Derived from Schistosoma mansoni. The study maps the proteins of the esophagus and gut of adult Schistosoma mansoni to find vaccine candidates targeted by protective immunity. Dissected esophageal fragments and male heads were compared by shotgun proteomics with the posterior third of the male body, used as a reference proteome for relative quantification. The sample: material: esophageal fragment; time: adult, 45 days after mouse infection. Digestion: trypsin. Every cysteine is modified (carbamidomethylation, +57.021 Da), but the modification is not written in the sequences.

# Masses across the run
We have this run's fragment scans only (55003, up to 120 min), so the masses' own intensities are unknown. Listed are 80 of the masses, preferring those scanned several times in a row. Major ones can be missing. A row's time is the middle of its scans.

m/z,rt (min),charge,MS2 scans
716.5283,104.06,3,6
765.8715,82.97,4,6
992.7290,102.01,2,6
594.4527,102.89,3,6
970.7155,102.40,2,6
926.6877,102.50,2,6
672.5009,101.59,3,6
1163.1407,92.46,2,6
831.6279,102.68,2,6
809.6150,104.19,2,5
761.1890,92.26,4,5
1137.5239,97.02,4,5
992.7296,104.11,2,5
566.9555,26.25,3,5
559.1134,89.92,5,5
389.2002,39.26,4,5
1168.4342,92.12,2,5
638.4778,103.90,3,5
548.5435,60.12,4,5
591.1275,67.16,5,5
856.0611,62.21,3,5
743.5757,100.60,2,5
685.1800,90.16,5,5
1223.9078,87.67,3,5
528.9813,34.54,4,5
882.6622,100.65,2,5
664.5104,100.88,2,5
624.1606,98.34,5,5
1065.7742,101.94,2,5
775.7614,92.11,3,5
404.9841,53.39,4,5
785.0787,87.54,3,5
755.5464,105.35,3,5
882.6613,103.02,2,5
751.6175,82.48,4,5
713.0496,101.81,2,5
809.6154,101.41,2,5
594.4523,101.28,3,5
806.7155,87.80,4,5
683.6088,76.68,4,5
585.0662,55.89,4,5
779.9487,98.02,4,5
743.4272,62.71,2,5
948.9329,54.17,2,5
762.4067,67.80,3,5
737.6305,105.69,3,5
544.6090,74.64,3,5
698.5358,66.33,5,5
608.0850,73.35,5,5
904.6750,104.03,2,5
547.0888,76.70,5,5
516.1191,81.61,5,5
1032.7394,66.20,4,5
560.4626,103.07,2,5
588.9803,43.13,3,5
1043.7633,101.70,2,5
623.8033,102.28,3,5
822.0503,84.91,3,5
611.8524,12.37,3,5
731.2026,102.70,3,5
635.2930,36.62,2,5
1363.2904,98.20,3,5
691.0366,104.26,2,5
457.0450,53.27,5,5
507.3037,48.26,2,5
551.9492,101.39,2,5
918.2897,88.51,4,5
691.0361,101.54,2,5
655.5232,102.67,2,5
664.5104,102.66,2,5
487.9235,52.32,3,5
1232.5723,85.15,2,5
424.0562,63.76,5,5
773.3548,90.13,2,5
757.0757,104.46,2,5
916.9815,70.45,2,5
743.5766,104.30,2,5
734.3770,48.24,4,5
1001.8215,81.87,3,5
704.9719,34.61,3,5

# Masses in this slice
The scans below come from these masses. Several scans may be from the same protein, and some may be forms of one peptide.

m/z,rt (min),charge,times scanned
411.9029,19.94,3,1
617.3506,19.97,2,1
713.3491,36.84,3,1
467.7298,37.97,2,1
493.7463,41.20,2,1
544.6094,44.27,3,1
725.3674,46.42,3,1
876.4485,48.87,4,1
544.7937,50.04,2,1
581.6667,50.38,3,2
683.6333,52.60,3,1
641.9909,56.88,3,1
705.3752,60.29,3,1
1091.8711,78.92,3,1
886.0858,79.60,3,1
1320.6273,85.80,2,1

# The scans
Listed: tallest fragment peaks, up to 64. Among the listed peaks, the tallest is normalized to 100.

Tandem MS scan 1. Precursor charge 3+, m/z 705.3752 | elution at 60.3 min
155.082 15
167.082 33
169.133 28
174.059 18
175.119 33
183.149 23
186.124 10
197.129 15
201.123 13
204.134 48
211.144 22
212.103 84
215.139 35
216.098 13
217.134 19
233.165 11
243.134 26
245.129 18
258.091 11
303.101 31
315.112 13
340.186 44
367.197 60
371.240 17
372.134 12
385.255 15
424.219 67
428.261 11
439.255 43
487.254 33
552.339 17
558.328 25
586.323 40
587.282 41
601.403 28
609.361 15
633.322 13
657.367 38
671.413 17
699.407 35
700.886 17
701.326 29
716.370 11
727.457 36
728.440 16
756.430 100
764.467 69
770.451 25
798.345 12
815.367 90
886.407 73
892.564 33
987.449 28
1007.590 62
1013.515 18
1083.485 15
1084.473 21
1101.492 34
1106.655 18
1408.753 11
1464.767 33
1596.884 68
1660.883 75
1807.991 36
Best match: LEPNPVTNIFM(ox)DSVRPIR, 90%
Protein: MICOS complex subunit (A0A3Q0KQA6)
Matched peaks:
* 175.12 = y1
* 215.14 = a2
* 243.13 = b2
* 340.19 = b3
* 385.26 = y3
* 633.32 = b6-NH3
* 727.46 = y6
* 1464.77 = y12
* 1596.88 = y14-CH4SO
* 1660.88 = y14
* 1807.99 = y16-CH4SO
Probably co-isolated: FPLEVLGPCNTANNYGYGK (3+), giving y2 204.13, b2 245.13, y3 367.20, y4 424.22, b4 487.25, b5 586.32, y5 587.28, b6 699.41, y6 701.33, b7 756.43, y7 815.37, y8 886.41, y9 987.45, b9 1013.52, y10 1101.49

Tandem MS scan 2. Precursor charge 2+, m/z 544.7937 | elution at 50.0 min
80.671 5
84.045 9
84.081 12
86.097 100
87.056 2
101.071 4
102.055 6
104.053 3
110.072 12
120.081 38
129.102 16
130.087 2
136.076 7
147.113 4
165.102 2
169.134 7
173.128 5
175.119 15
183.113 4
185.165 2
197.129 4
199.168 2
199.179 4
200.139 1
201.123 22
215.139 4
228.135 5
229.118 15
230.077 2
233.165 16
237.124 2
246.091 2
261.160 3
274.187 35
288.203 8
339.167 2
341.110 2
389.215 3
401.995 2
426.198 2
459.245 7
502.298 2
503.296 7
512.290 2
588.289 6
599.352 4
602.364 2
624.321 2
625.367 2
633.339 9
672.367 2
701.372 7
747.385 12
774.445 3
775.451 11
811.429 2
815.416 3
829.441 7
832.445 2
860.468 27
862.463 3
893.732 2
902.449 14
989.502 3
Best match: VELNMIDVR, 99%
Protein: V-type proton ATPase subunit C (A0A3Q0KVA0)
Matched peaks:
* 84.05 = immonium E-H2O
* 86.10 = immonium L/I
* 87.06 = immonium N
* 102.06 = immonium E
* 104.05 = immonium M
* 175.12 = y1
* 200.14 = LN-CO internal
* 201.12 = a2
* 228.14 = LN internal
* 229.12 = b2
* 246.09 = NM internal
* 274.19 = y2
* 389.22 = y3
* 502.30 = y4
* 633.34 = y5
* 747.39 = y6
* 860.47 = y7
* 989.50 = y8
Probably co-isolated: IFQDGGISNLEFHR (3+), giving b2 261.16, y3 459.25, y4 588.29, y5 701.37, y6 815.42, y7 902.45

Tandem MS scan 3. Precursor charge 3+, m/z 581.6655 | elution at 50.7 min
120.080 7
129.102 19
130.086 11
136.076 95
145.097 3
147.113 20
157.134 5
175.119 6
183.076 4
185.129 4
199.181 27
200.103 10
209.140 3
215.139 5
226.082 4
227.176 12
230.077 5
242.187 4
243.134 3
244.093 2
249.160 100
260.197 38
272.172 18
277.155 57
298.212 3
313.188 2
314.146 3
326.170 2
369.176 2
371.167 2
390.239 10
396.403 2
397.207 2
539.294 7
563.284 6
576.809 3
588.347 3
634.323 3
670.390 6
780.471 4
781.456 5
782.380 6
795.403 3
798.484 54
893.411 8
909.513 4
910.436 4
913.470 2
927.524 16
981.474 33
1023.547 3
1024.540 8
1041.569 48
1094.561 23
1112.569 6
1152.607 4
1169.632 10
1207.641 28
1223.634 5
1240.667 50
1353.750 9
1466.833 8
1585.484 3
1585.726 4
Best match: LYLIAQNEPLRGDLK, 99%
Protein: Endostatin domain-containing protein (A0A3Q0KKZ7)
Matched peaks:
* 129.10 = y1-H2O
* 130.09 = y1-NH3
* 136.08 = immonium Y
* 147.11 = y1
* 157.13 = IA-CO internal
* 185.13 = IA internal
* 199.18 = LI-CO internal
* 200.10 = AQ internal
* 226.08 = NE-H2O internal
* 227.18 = LI internal
* 242.19 = y2-H2O
* 244.09 = NE internal
* 249.16 = a2
* 260.20 = y2
* 277.16 = b2
* 298.21 = LIA internal
* 313.19 = IAQ internal
* 314.15 = AQN internal
* 390.24 = b3
* 539.29 = PLRGD internal
* 576.81 = y10-NH3²⁺
* 588.35 = y5
* 780.47 = y7-H2O
* 781.46 = y7-NH3
* 798.48 = y7
* 909.51 = y8-H2O
* 927.52 = y8
* 1024.54 = b9-H2O
* 1041.57 = y9
* 1152.61 = y10-NH3
* 1169.63 = y10
* 1223.63 = y11-NH3
* 1240.67 = y11
* 1353.75 = y12
* 1466.83 = y13

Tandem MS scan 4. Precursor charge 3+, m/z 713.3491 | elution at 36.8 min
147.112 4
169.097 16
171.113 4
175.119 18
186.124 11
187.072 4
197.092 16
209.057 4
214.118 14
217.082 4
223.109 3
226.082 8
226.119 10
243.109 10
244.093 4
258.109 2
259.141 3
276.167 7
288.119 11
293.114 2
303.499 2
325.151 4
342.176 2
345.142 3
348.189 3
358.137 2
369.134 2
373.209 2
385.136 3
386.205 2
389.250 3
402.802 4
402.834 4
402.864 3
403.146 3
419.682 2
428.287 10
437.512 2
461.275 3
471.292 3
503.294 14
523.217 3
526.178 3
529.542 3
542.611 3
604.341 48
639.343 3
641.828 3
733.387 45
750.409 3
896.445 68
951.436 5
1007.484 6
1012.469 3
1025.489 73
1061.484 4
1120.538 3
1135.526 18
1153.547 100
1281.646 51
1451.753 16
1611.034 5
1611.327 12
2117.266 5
Best match: VNQDTEGIKQEYETNLTR, 99%
Protein: Putative transforming acidic coiled-coil containing protein 1/2 (A0A3Q0KF23)
Matched peaks:
* 171.11 = GI internal
* 175.12 = y1
* 186.12 = a2
* 187.07 = EG internal
* 197.09 = b2-NH3
* 214.12 = b2
* 217.08 = DT internal
* 243.11 = NQ internal
* 244.09 = QD internal
* 258.11 = QE internal
* 259.14 = y2-NH3
* 276.17 = y2
* 288.12 = TEG internal
* 293.11 = EY internal
* 325.15 = b3-NH3
* 342.18 = b3
* 345.14 = QDT internal
* 358.14 = NQD internal
* 386.21 = KQE internal
* 389.25 = y3
* 403.15 = DTEG internal
* 503.29 = y4
* 604.34 = y5
* 733.39 = y6
* 896.45 = y7
* 1007.48 = y8-H2O
* 1025.49 = y8
* 1153.55 = y9
* 1281.65 = y10
* 1451.75 = y12

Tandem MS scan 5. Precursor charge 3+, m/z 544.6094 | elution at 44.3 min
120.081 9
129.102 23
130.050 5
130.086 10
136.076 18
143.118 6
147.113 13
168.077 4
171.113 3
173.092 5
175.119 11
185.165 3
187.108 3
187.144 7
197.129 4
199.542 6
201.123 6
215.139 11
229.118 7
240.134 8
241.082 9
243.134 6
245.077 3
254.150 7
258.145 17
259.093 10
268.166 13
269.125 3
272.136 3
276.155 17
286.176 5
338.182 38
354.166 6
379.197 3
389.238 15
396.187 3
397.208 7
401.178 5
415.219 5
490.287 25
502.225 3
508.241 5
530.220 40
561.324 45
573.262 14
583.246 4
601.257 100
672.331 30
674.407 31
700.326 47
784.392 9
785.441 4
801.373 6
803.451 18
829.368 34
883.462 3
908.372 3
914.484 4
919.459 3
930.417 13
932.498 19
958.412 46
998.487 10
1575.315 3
Best match: ERDEAVEELATIEK, 99%
Protein: Putative transforming acidic coiled-coil containing protein 1/2 (A0A3Q0KF23)
Matched peaks:
* 129.10 = y1-H2O
* 130.09 = y1-NH3
* 143.12 = AV-CO internal
* 147.11 = y1
* 171.11 = AV internal
* 173.09 = AT internal
* 187.14 = TI-CO internal
* 197.13 = TI-H2O internal
* 201.12 = VE-CO internal
* 215.14 = TI internal
* 229.12 = VE internal
* 241.08 = EE-H2O internal
* 243.13 = EL internal
* 245.08 = DE internal
* 258.15 = y2-H2O
* 259.09 = EE internal
* 268.17 = LAT-H2O internal
* 269.13 = b2-NH3
* 272.14 = RD internal
* 276.16 = y2
* 286.18 = LAT internal
* 389.24 = y3
* 401.18 = b3
* 415.22 = ELAT internal
* 490.29 = y4
* 502.23 = a4
* 530.22 = b4
* 561.32 = y5
* 573.26 = a5
* 583.25 = b5-H2O
* 601.26 = b5
* 672.33 = a6
* 674.41 = y6
* 700.33 = b6
* 785.44 = y7-H2O
* 801.37 = a7
* 803.45 = y7
* 829.37 = b7
* 914.48 = y8-H2O
* 930.42 = a8
* 932.50 = y8
* 958.41 = b8

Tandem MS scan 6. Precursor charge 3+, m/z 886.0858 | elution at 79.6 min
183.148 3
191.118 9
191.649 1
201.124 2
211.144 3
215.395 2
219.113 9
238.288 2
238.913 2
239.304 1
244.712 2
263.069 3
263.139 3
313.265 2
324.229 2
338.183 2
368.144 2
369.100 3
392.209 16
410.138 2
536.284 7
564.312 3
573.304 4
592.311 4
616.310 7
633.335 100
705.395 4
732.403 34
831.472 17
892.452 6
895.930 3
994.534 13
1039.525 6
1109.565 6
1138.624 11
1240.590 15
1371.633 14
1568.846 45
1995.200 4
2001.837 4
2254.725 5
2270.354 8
Best match: AFYPLLSTDM(ox)FNMDYVVPPTYR, 90%; AFYPLLSTDMFNM(ox)DYVVPPTYR, 10%
These differ only in where the modification sits.
Protein: Endostatin domain-containing protein (A0A3Q0KKZ7)
Matched peaks (best match):
* 183.15 = PL-CO internal
* 191.12 = a2
* 201.12 = LS internal
* 211.14 = PL internal
* 219.11 = b2
* 263.07 = DM(ox) internal
* 263.14 = YV internal
* 324.23 = PLL internal
* 338.18 = y2
* 410.14 = DM(ox)F internal
* 536.28 = y4
* 592.31 = b5
* 616.31 = y5-NH3
* 633.34 = y5
* 705.40 = b6
* 732.40 = y6
* 831.47 = y7
* 994.53 = y8
* 1109.57 = y9
* 1240.59 = y10

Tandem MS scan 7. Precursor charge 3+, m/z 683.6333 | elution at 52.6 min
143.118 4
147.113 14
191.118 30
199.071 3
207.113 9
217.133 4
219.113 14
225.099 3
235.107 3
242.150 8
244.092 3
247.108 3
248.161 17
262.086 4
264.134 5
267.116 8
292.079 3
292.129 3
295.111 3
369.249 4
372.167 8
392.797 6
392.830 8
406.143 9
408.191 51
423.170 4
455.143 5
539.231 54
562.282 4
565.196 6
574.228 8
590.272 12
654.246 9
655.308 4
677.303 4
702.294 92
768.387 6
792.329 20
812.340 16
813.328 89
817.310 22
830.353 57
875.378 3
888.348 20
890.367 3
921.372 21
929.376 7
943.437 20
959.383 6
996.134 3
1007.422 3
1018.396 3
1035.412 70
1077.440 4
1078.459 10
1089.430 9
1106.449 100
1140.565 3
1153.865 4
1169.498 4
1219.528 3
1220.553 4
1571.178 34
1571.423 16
Best match: AFSFHSDENALQYMCTK, 99%
Protein: Endostatin domain-containing protein (A0A3Q0KKZ7)
Matched peaks:
* 147.11 = y1
* 191.12 = a2
* 207.11 = FS-CO internal
* 219.11 = b2
* 225.10 = HS internal
* 235.11 = FS internal
* 242.15 = LQ internal
* 244.09 = EN internal
* 248.16 = y2
* 262.09 = CT internal
* 264.13 = QY-CO internal
* 267.12 = YM-CO internal
* 292.08 = MC internal
* 292.13 = QY internal
* 295.11 = YM internal
* 372.17 = SFH internal
* 408.19 = y3
* 423.17 = QYM internal
* 455.14 = YMC internal
* 539.23 = y4
* 590.27 = b5
* 677.30 = b6
* 702.29 = y5
* 792.33 = b7
* 812.34 = y6-H2O
* 813.33 = y6-NH3
* 830.35 = y6
* 921.37 = b8
* 943.44 = y7
* 1007.42 = a9
* 1018.40 = b9-NH3
* 1035.41 = b9
* 1078.46 = a10
* 1089.43 = b10-NH3
* 1106.45 = b10
* 1219.53 = b11

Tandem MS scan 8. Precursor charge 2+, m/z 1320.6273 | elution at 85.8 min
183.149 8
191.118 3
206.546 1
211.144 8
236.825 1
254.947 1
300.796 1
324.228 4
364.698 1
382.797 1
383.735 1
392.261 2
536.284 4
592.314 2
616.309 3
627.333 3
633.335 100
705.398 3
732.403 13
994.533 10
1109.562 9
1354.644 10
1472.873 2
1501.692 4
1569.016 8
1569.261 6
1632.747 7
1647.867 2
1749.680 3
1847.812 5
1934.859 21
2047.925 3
Against scan 6, the neutral mass is about 16.00 Da lighter. The peaks in common include that scan's b5, b6, y4, y5, y6, y8 and y9.
Best match: AFYPLLSTDMFNMDYVVPPTYR, 90%
Protein: Endostatin domain-containing protein (A0A3Q0KKZ7)
Matched peaks:
* 183.15 = PL-CO internal
* 191.12 = a2
* 211.14 = PL internal
* 324.23 = PLL internal
* 536.28 = y4
* 592.31 = b5
* 616.31 = y5-NH3
* 627.33 = PLLSTD internal
* 633.34 = y5
* 705.40 = b6
* 732.40 = y6
* 994.53 = y8
* 1109.56 = y9
* 1354.64 = y11
* 1632.75 = y13

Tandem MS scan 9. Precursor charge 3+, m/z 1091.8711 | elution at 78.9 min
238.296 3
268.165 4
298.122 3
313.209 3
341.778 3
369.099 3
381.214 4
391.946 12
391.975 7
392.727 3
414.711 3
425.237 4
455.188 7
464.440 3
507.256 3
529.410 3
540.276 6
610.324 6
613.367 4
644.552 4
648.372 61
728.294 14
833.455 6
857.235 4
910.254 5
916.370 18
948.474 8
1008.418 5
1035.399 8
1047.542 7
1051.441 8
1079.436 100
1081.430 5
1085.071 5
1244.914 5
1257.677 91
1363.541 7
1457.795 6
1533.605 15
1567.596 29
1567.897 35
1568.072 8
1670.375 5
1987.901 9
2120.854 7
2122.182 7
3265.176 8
Best match: CRN(-nh3)WQSTYPGENGLAVSLPIVDNAPGLFSK, 25%; CRNWQ(-nh3)STYPGENGLAVSLPIVDNAPGLFSK, 10%; something else, 65%
These differ only in where the modification sits.
Protein: Endostatin domain-containing protein (A0A3Q0KKZ7), if the peptide is right
Matched peaks (best match):
* 268.17 = PGL internal
* 381.21 = y3
* 425.24 = PIVD internal
* 455.19 = PGENG internal
* 648.37 = y6
* 728.29 = b5
* 833.46 = y8
* 916.37 = b7
* 948.47 = y9
* 1047.54 = y10
* 1051.44 = a8
* 1079.44 = b8
* 1257.68 = y12
* 1457.80 = y14
* 1533.61 = b13

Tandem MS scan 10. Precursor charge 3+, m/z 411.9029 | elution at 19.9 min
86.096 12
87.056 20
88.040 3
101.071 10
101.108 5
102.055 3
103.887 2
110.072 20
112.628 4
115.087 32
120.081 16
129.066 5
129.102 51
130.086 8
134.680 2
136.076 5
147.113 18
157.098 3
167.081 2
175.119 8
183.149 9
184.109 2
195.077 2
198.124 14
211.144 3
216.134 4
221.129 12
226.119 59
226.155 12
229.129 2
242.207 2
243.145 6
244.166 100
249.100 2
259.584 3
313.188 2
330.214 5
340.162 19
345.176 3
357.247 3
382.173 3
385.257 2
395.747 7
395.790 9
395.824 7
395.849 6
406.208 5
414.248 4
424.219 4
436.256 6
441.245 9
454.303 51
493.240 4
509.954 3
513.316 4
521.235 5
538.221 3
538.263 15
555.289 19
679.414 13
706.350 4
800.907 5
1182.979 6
Best match: KSPQNPQPLPK, 99%
Protein: Putative transforming acidic coiled-coil containing protein 1/2 (A0A3Q0KF23)
Matched peaks:
* 86.10 = immonium L/I
* 87.06 = immonium N
* 101.07 = immonium Q
* 101.11 = a1
* 129.10 = y1-H2O
* 130.09 = y1-NH3
* 147.11 = y1
* 157.10 = b3²⁺
* 183.15 = PL-CO internal
* 198.12 = b2-H2O
* 211.14 = PL internal
* 216.13 = b2
* 221.13 = b4²⁺
* 226.12 = PQ internal
* 226.16 = y2-H2O
* 244.17 = y2
* 313.19 = b3
* 340.16 = PQN internal
* 357.25 = y3
* 424.22 = b4-NH3
* 436.26 = PQPL internal
* 441.25 = b4
* 454.30 = y4
* 538.26 = b5-NH3
* 555.29 = b5
* 679.41 = y6

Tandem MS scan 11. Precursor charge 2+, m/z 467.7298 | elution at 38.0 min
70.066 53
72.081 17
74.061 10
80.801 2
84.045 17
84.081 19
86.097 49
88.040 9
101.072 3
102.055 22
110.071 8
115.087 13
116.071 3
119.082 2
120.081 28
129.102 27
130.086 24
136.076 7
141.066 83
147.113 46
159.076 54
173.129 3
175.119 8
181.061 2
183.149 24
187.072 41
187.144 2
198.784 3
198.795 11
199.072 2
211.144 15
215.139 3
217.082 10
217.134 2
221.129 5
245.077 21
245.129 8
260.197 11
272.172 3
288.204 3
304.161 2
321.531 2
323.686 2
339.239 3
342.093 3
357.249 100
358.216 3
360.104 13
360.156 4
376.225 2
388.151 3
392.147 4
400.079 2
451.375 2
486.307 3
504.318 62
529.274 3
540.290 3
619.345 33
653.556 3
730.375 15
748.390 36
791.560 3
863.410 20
Best match: ADEDFPIK, 99%
Protein: Endostatin domain-containing protein (A0A3Q0KKZ7)
Matched peaks:
* 70.07 = immonium P
* 84.05 = immonium E-H2O
* 84.08 = immonium K-NH3
* 86.10 = immonium L/I
* 88.04 = immonium D
* 102.06 = immonium E
* 120.08 = immonium F
* 129.10 = y1-H2O
* 130.09 = y1-NH3
* 147.11 = y1
* 159.08 = a2
* 183.15 = PI-CO internal
* 187.07 = b2
* 211.14 = PI internal
* 217.08 = DE-CO internal
* 217.13 = FP-CO internal
* 245.08 = DE internal
* 245.13 = FP internal
* 260.20 = y2
* 339.24 = y3-H2O
* 342.09 = DED-H2O internal
* 357.25 = y3
* 360.10 = DED internal
* 360.16 = DFP internal
* 392.15 = EDF internal
* 486.31 = y4-H2O
* 504.32 = y4
* 619.35 = y5
* 730.38 = y6-H2O
* 748.39 = y6
* 863.41 = y7

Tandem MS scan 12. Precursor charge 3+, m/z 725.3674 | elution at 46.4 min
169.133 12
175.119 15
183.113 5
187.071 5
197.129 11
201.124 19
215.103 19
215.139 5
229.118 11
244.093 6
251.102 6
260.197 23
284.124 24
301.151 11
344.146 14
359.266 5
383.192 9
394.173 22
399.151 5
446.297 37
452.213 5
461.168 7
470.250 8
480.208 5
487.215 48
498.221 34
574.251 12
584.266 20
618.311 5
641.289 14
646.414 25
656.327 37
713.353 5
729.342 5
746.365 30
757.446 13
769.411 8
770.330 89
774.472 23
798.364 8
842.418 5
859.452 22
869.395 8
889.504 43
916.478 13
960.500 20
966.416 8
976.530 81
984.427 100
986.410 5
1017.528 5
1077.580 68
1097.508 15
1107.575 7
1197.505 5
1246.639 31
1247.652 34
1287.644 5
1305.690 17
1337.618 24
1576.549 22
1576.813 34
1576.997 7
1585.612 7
Best match: GEKGDPGEVDLTSDQSISVIK, 99%
Protein: Endostatin domain-containing protein (A0A3Q0KKZ7)
Matched peaks:
* 183.11 = SI-H2O internal
* 187.07 = b2
* 201.12 = SI internal
* 215.10 = VD internal
* 215.14 = y4-NH3²⁺
* 229.12 = EV internal
* 244.09 = DQ internal
* 260.20 = y2
* 284.12 = b6-NH3²⁺
* 301.15 = KGD internal
* 344.15 = EVD internal
* 359.27 = y3
* 383.19 = PGEV internal
* 399.15 = DPGE internal
* 446.30 = y4
* 487.22 = b5
* 498.22 = PGEVD internal
* 584.27 = b6
* 641.29 = b7
* 646.41 = y6
* 757.45 = y7-NH3
* 770.33 = b8
* 774.47 = y7
* 869.40 = b9
* 889.50 = y8
* 966.42 = b10-H2O
* 976.53 = y9
* 984.43 = b10
* 1077.58 = y10
* 1097.51 = b11
* 1305.69 = y12

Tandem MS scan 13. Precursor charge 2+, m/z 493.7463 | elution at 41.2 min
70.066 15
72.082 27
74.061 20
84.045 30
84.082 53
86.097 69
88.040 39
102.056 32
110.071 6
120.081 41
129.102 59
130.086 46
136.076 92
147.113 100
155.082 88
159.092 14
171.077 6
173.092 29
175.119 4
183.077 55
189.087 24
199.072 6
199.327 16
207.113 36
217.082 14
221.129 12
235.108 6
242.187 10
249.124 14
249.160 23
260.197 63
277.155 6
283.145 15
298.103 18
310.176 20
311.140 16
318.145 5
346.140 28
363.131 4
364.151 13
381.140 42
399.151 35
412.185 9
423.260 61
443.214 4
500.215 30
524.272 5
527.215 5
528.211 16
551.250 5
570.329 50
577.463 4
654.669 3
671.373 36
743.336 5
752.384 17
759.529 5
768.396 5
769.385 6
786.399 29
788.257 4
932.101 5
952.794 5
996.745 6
Best match: EADTFYLK, 99%
Protein: Endostatin domain-containing protein (A0A3Q0KKZ7)
Matched peaks:
* 74.06 = immonium T
* 84.05 = immonium E-H2O
* 84.08 = immonium K-NH3
* 86.10 = immonium L/I
* 88.04 = immonium D
* 102.06 = a1
* 120.08 = immonium F
* 129.10 = y1-H2O
* 130.09 = y1-NH3
* 136.08 = immonium Y
* 147.11 = y1
* 173.09 = a2
* 183.08 = b2-H2O
* 189.09 = DT-CO internal
* 199.07 = DT-H2O internal
* 217.08 = DT internal
* 221.13 = TF-CO internal
* 242.19 = y2-H2O
* 249.12 = TF internal
* 260.20 = y2
* 277.16 = y4-NH3²⁺
* 283.15 = FY-CO internal
* 298.10 = b3-H2O
* 311.14 = FY internal
* 346.14 = DTF-H2O internal
* 364.15 = DTF internal
* 399.15 = b4-H2O
* 412.19 = TFY internal
* 423.26 = y3
* 527.22 = DTFY internal
* 570.33 = y4
* 671.37 = y5
* 768.40 = y6-H2O
* 786.40 = y6

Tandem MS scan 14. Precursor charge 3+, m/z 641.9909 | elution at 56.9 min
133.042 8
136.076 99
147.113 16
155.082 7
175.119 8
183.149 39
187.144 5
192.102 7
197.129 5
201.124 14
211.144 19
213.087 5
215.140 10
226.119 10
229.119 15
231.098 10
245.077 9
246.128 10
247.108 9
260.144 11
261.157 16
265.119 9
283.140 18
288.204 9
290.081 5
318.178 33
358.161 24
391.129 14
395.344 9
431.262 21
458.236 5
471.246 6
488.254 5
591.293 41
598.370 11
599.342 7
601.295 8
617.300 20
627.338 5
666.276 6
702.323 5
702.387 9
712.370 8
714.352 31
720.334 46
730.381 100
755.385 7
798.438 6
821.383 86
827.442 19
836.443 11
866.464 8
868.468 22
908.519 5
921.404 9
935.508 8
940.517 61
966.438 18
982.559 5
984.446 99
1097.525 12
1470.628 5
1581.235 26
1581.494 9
Best match: MKLDELPIYTECIGNK, 99%
Protein: MICOS complex subunit (A0A3Q0KQA6)
Matched peaks:
* 133.04 = immonium C(cam)
* 136.08 = immonium Y
* 147.11 = y1
* 183.15 = LP-CO internal
* 201.12 = LD-CO internal
* 211.14 = LP internal
* 213.09 = TE-H2O internal
* 229.12 = LD internal
* 231.10 = TE internal
* 245.08 = DE internal
* 247.11 = YT-H2O internal
* 260.14 = b2
* 261.16 = y2
* 265.12 = YT internal
* 290.08 = EC internal
* 318.18 = y3
* 358.16 = LDE internal
* 391.13 = TEC internal
* 431.26 = y4
* 471.25 = LDEL internal
* 488.25 = b4
* 591.29 = y5
* 617.30 = b5
* 702.32 = y6-H2O
* 702.39 = a6
* 712.37 = b6-H2O
* 720.33 = y6
* 730.38 = b6
* 821.38 = y7
* 827.44 = b7
* 940.52 = b8
* 966.44 = y8-H2O
* 984.45 = y8
* 1097.53 = y9

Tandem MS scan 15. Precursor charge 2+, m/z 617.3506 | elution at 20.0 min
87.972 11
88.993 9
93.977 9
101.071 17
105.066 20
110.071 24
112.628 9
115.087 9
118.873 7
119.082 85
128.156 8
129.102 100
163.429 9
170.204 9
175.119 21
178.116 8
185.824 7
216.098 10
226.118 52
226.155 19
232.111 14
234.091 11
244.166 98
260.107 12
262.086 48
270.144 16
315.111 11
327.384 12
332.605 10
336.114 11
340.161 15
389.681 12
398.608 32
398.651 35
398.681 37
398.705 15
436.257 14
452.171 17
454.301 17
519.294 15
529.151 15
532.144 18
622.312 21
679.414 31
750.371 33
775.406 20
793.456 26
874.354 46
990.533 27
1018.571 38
The same neutral mass as scan 10, at another charge and at about the same time. Shared peaks include scan 10's y2, y4 and y6.
Best match: KSPQNPQPLPK, 99%
Protein: Putative transforming acidic coiled-coil containing protein 1/2 (A0A3Q0KF23)
Matched peaks:
* 101.07 = immonium Q
* 129.10 = y1-H2O
* 226.16 = y2-H2O
* 244.17 = y2
* 340.16 = PQN internal
* 436.26 = PQPL internal
* 454.30 = y4
* 679.41 = y6
* 793.46 = y7
* 990.53 = b9
* 1018.57 = y9

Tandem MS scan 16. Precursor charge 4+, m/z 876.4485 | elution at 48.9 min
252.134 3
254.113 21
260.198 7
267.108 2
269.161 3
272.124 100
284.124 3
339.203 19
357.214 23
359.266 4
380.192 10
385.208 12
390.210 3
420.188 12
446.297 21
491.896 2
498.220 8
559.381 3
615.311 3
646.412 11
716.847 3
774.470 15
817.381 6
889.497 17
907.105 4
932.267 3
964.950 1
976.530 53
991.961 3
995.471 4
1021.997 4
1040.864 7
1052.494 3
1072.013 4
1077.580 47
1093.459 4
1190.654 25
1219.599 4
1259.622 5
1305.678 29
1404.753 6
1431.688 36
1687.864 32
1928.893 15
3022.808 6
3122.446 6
Relative to scan 12, the neutral mass is about 1328.68 Da heavier. Recurring here: scan 12's y3, y4, y6, y7, y8, y9, y10 and y12.
Best match: EAAIPGPQGPPGEKGEKGDPGEVDLTSDQSISVIK, 90%
Protein: Endostatin domain-containing protein (A0A3Q0KKZ7)
Matched peaks:
* 252.13 = PGP internal
* 254.11 = b3-H2O
* 260.20 = y2
* 272.12 = b3
* 284.12 = PGE internal
* 339.20 = AIPG internal
* 357.21 = a4
* 359.27 = y3
* 380.19 = PGPQ internal
* 385.21 = b4
* 446.30 = y4
* 498.22 = PGEVD internal
* 559.38 = y5
* 646.41 = y6
* 774.47 = y7
* 889.50 = y8
* 976.53 = y9
* 1077.58 = y10
* 1190.65 = y11
* 1305.68 = y12
* 1404.75 = y13
* 1687.86 = y16

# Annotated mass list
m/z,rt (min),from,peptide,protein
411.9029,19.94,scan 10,KSPQNPQPLPK,Putative transforming acidic coiled-coil containing protein 1/2 (A0A3Q0KF23)
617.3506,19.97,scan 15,KSPQNPQPLPK,Putative transforming acidic coiled-coil containing protein 1/2 (A0A3Q0KF23)
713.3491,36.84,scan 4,VNQDTEGIKQEYETNLTR,Putative transforming acidic coiled-coil containing protein 1/2 (A0A3Q0KF23)
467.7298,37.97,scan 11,ADEDFPIK,Endostatin domain-containing protein (A0A3Q0KKZ7)
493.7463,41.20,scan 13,EADTFYLK,Endostatin domain-containing protein (A0A3Q0KKZ7)
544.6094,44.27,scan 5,ERDEAVEELATIEK,Putative transforming acidic coiled-coil containing protein 1/2 (A0A3Q0KF23)
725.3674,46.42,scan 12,GEKGDPGEVDLTSDQSISVIK,Endostatin domain-containing protein (A0A3Q0KKZ7)
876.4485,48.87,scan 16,EAAIPGPQGPPGEKGEKGDPGEVDLTSDQSISVIK,Endostatin domain-containing protein (A0A3Q0KKZ7)
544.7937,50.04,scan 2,VELNMIDVR,V-type proton ATPase subunit C (A0A3Q0KVA0)
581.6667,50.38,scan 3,LYLIAQNEPLRGDLK,Endostatin domain-containing protein (A0A3Q0KKZ7)
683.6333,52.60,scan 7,AFSFHSDENALQYMCTK,Endostatin domain-containing protein (A0A3Q0KKZ7)
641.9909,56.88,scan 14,MKLDELPIYTECIGNK,MICOS complex subunit (A0A3Q0KQA6)
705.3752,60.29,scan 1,LEPNPVTNIFM(ox)DSVRPIR,MICOS complex subunit (A0A3Q0KQA6)
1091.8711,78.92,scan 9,CRN(-nh3)WQSTYPGENGLAVSLPIVDNAPGLFSK (only a guess),"Endostatin domain-containing protein (A0A3Q0KKZ7), if the peptide is right"
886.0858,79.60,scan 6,AFYPLLSTDM(ox)FNMDYVVPPTYR (site uncertain),Endostatin domain-containing protein (A0A3Q0KKZ7)
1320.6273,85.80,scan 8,AFYPLLSTDMFNMDYVVPPTYR,Endostatin domain-containing protein (A0A3Q0KKZ7)

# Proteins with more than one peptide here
- Scans 1 and 14: 2 peptides of MICOS complex subunit (A0A3Q0KQA6). These scans cover residues 1-16 and 23-40 of its 148 residues.
- Scans 3, 6, 7, 8, 11, 12, 13 and 16: 7 peptides of Endostatin domain-containing protein (A0A3Q0KKZ7). These scans cover residues 56-63, 226-242, 316-350, 444-451, 497-511 and 539-560 of its 682 residues. Scan 9 may belong here too.
- Scans 4, 5, 10 and 15: 3 peptides of Putative transforming acidic coiled-coil containing protein 1/2 (A0A3Q0KF23). These scans cover residues 74-84, 308-321 and 379-396 of its 440 residues.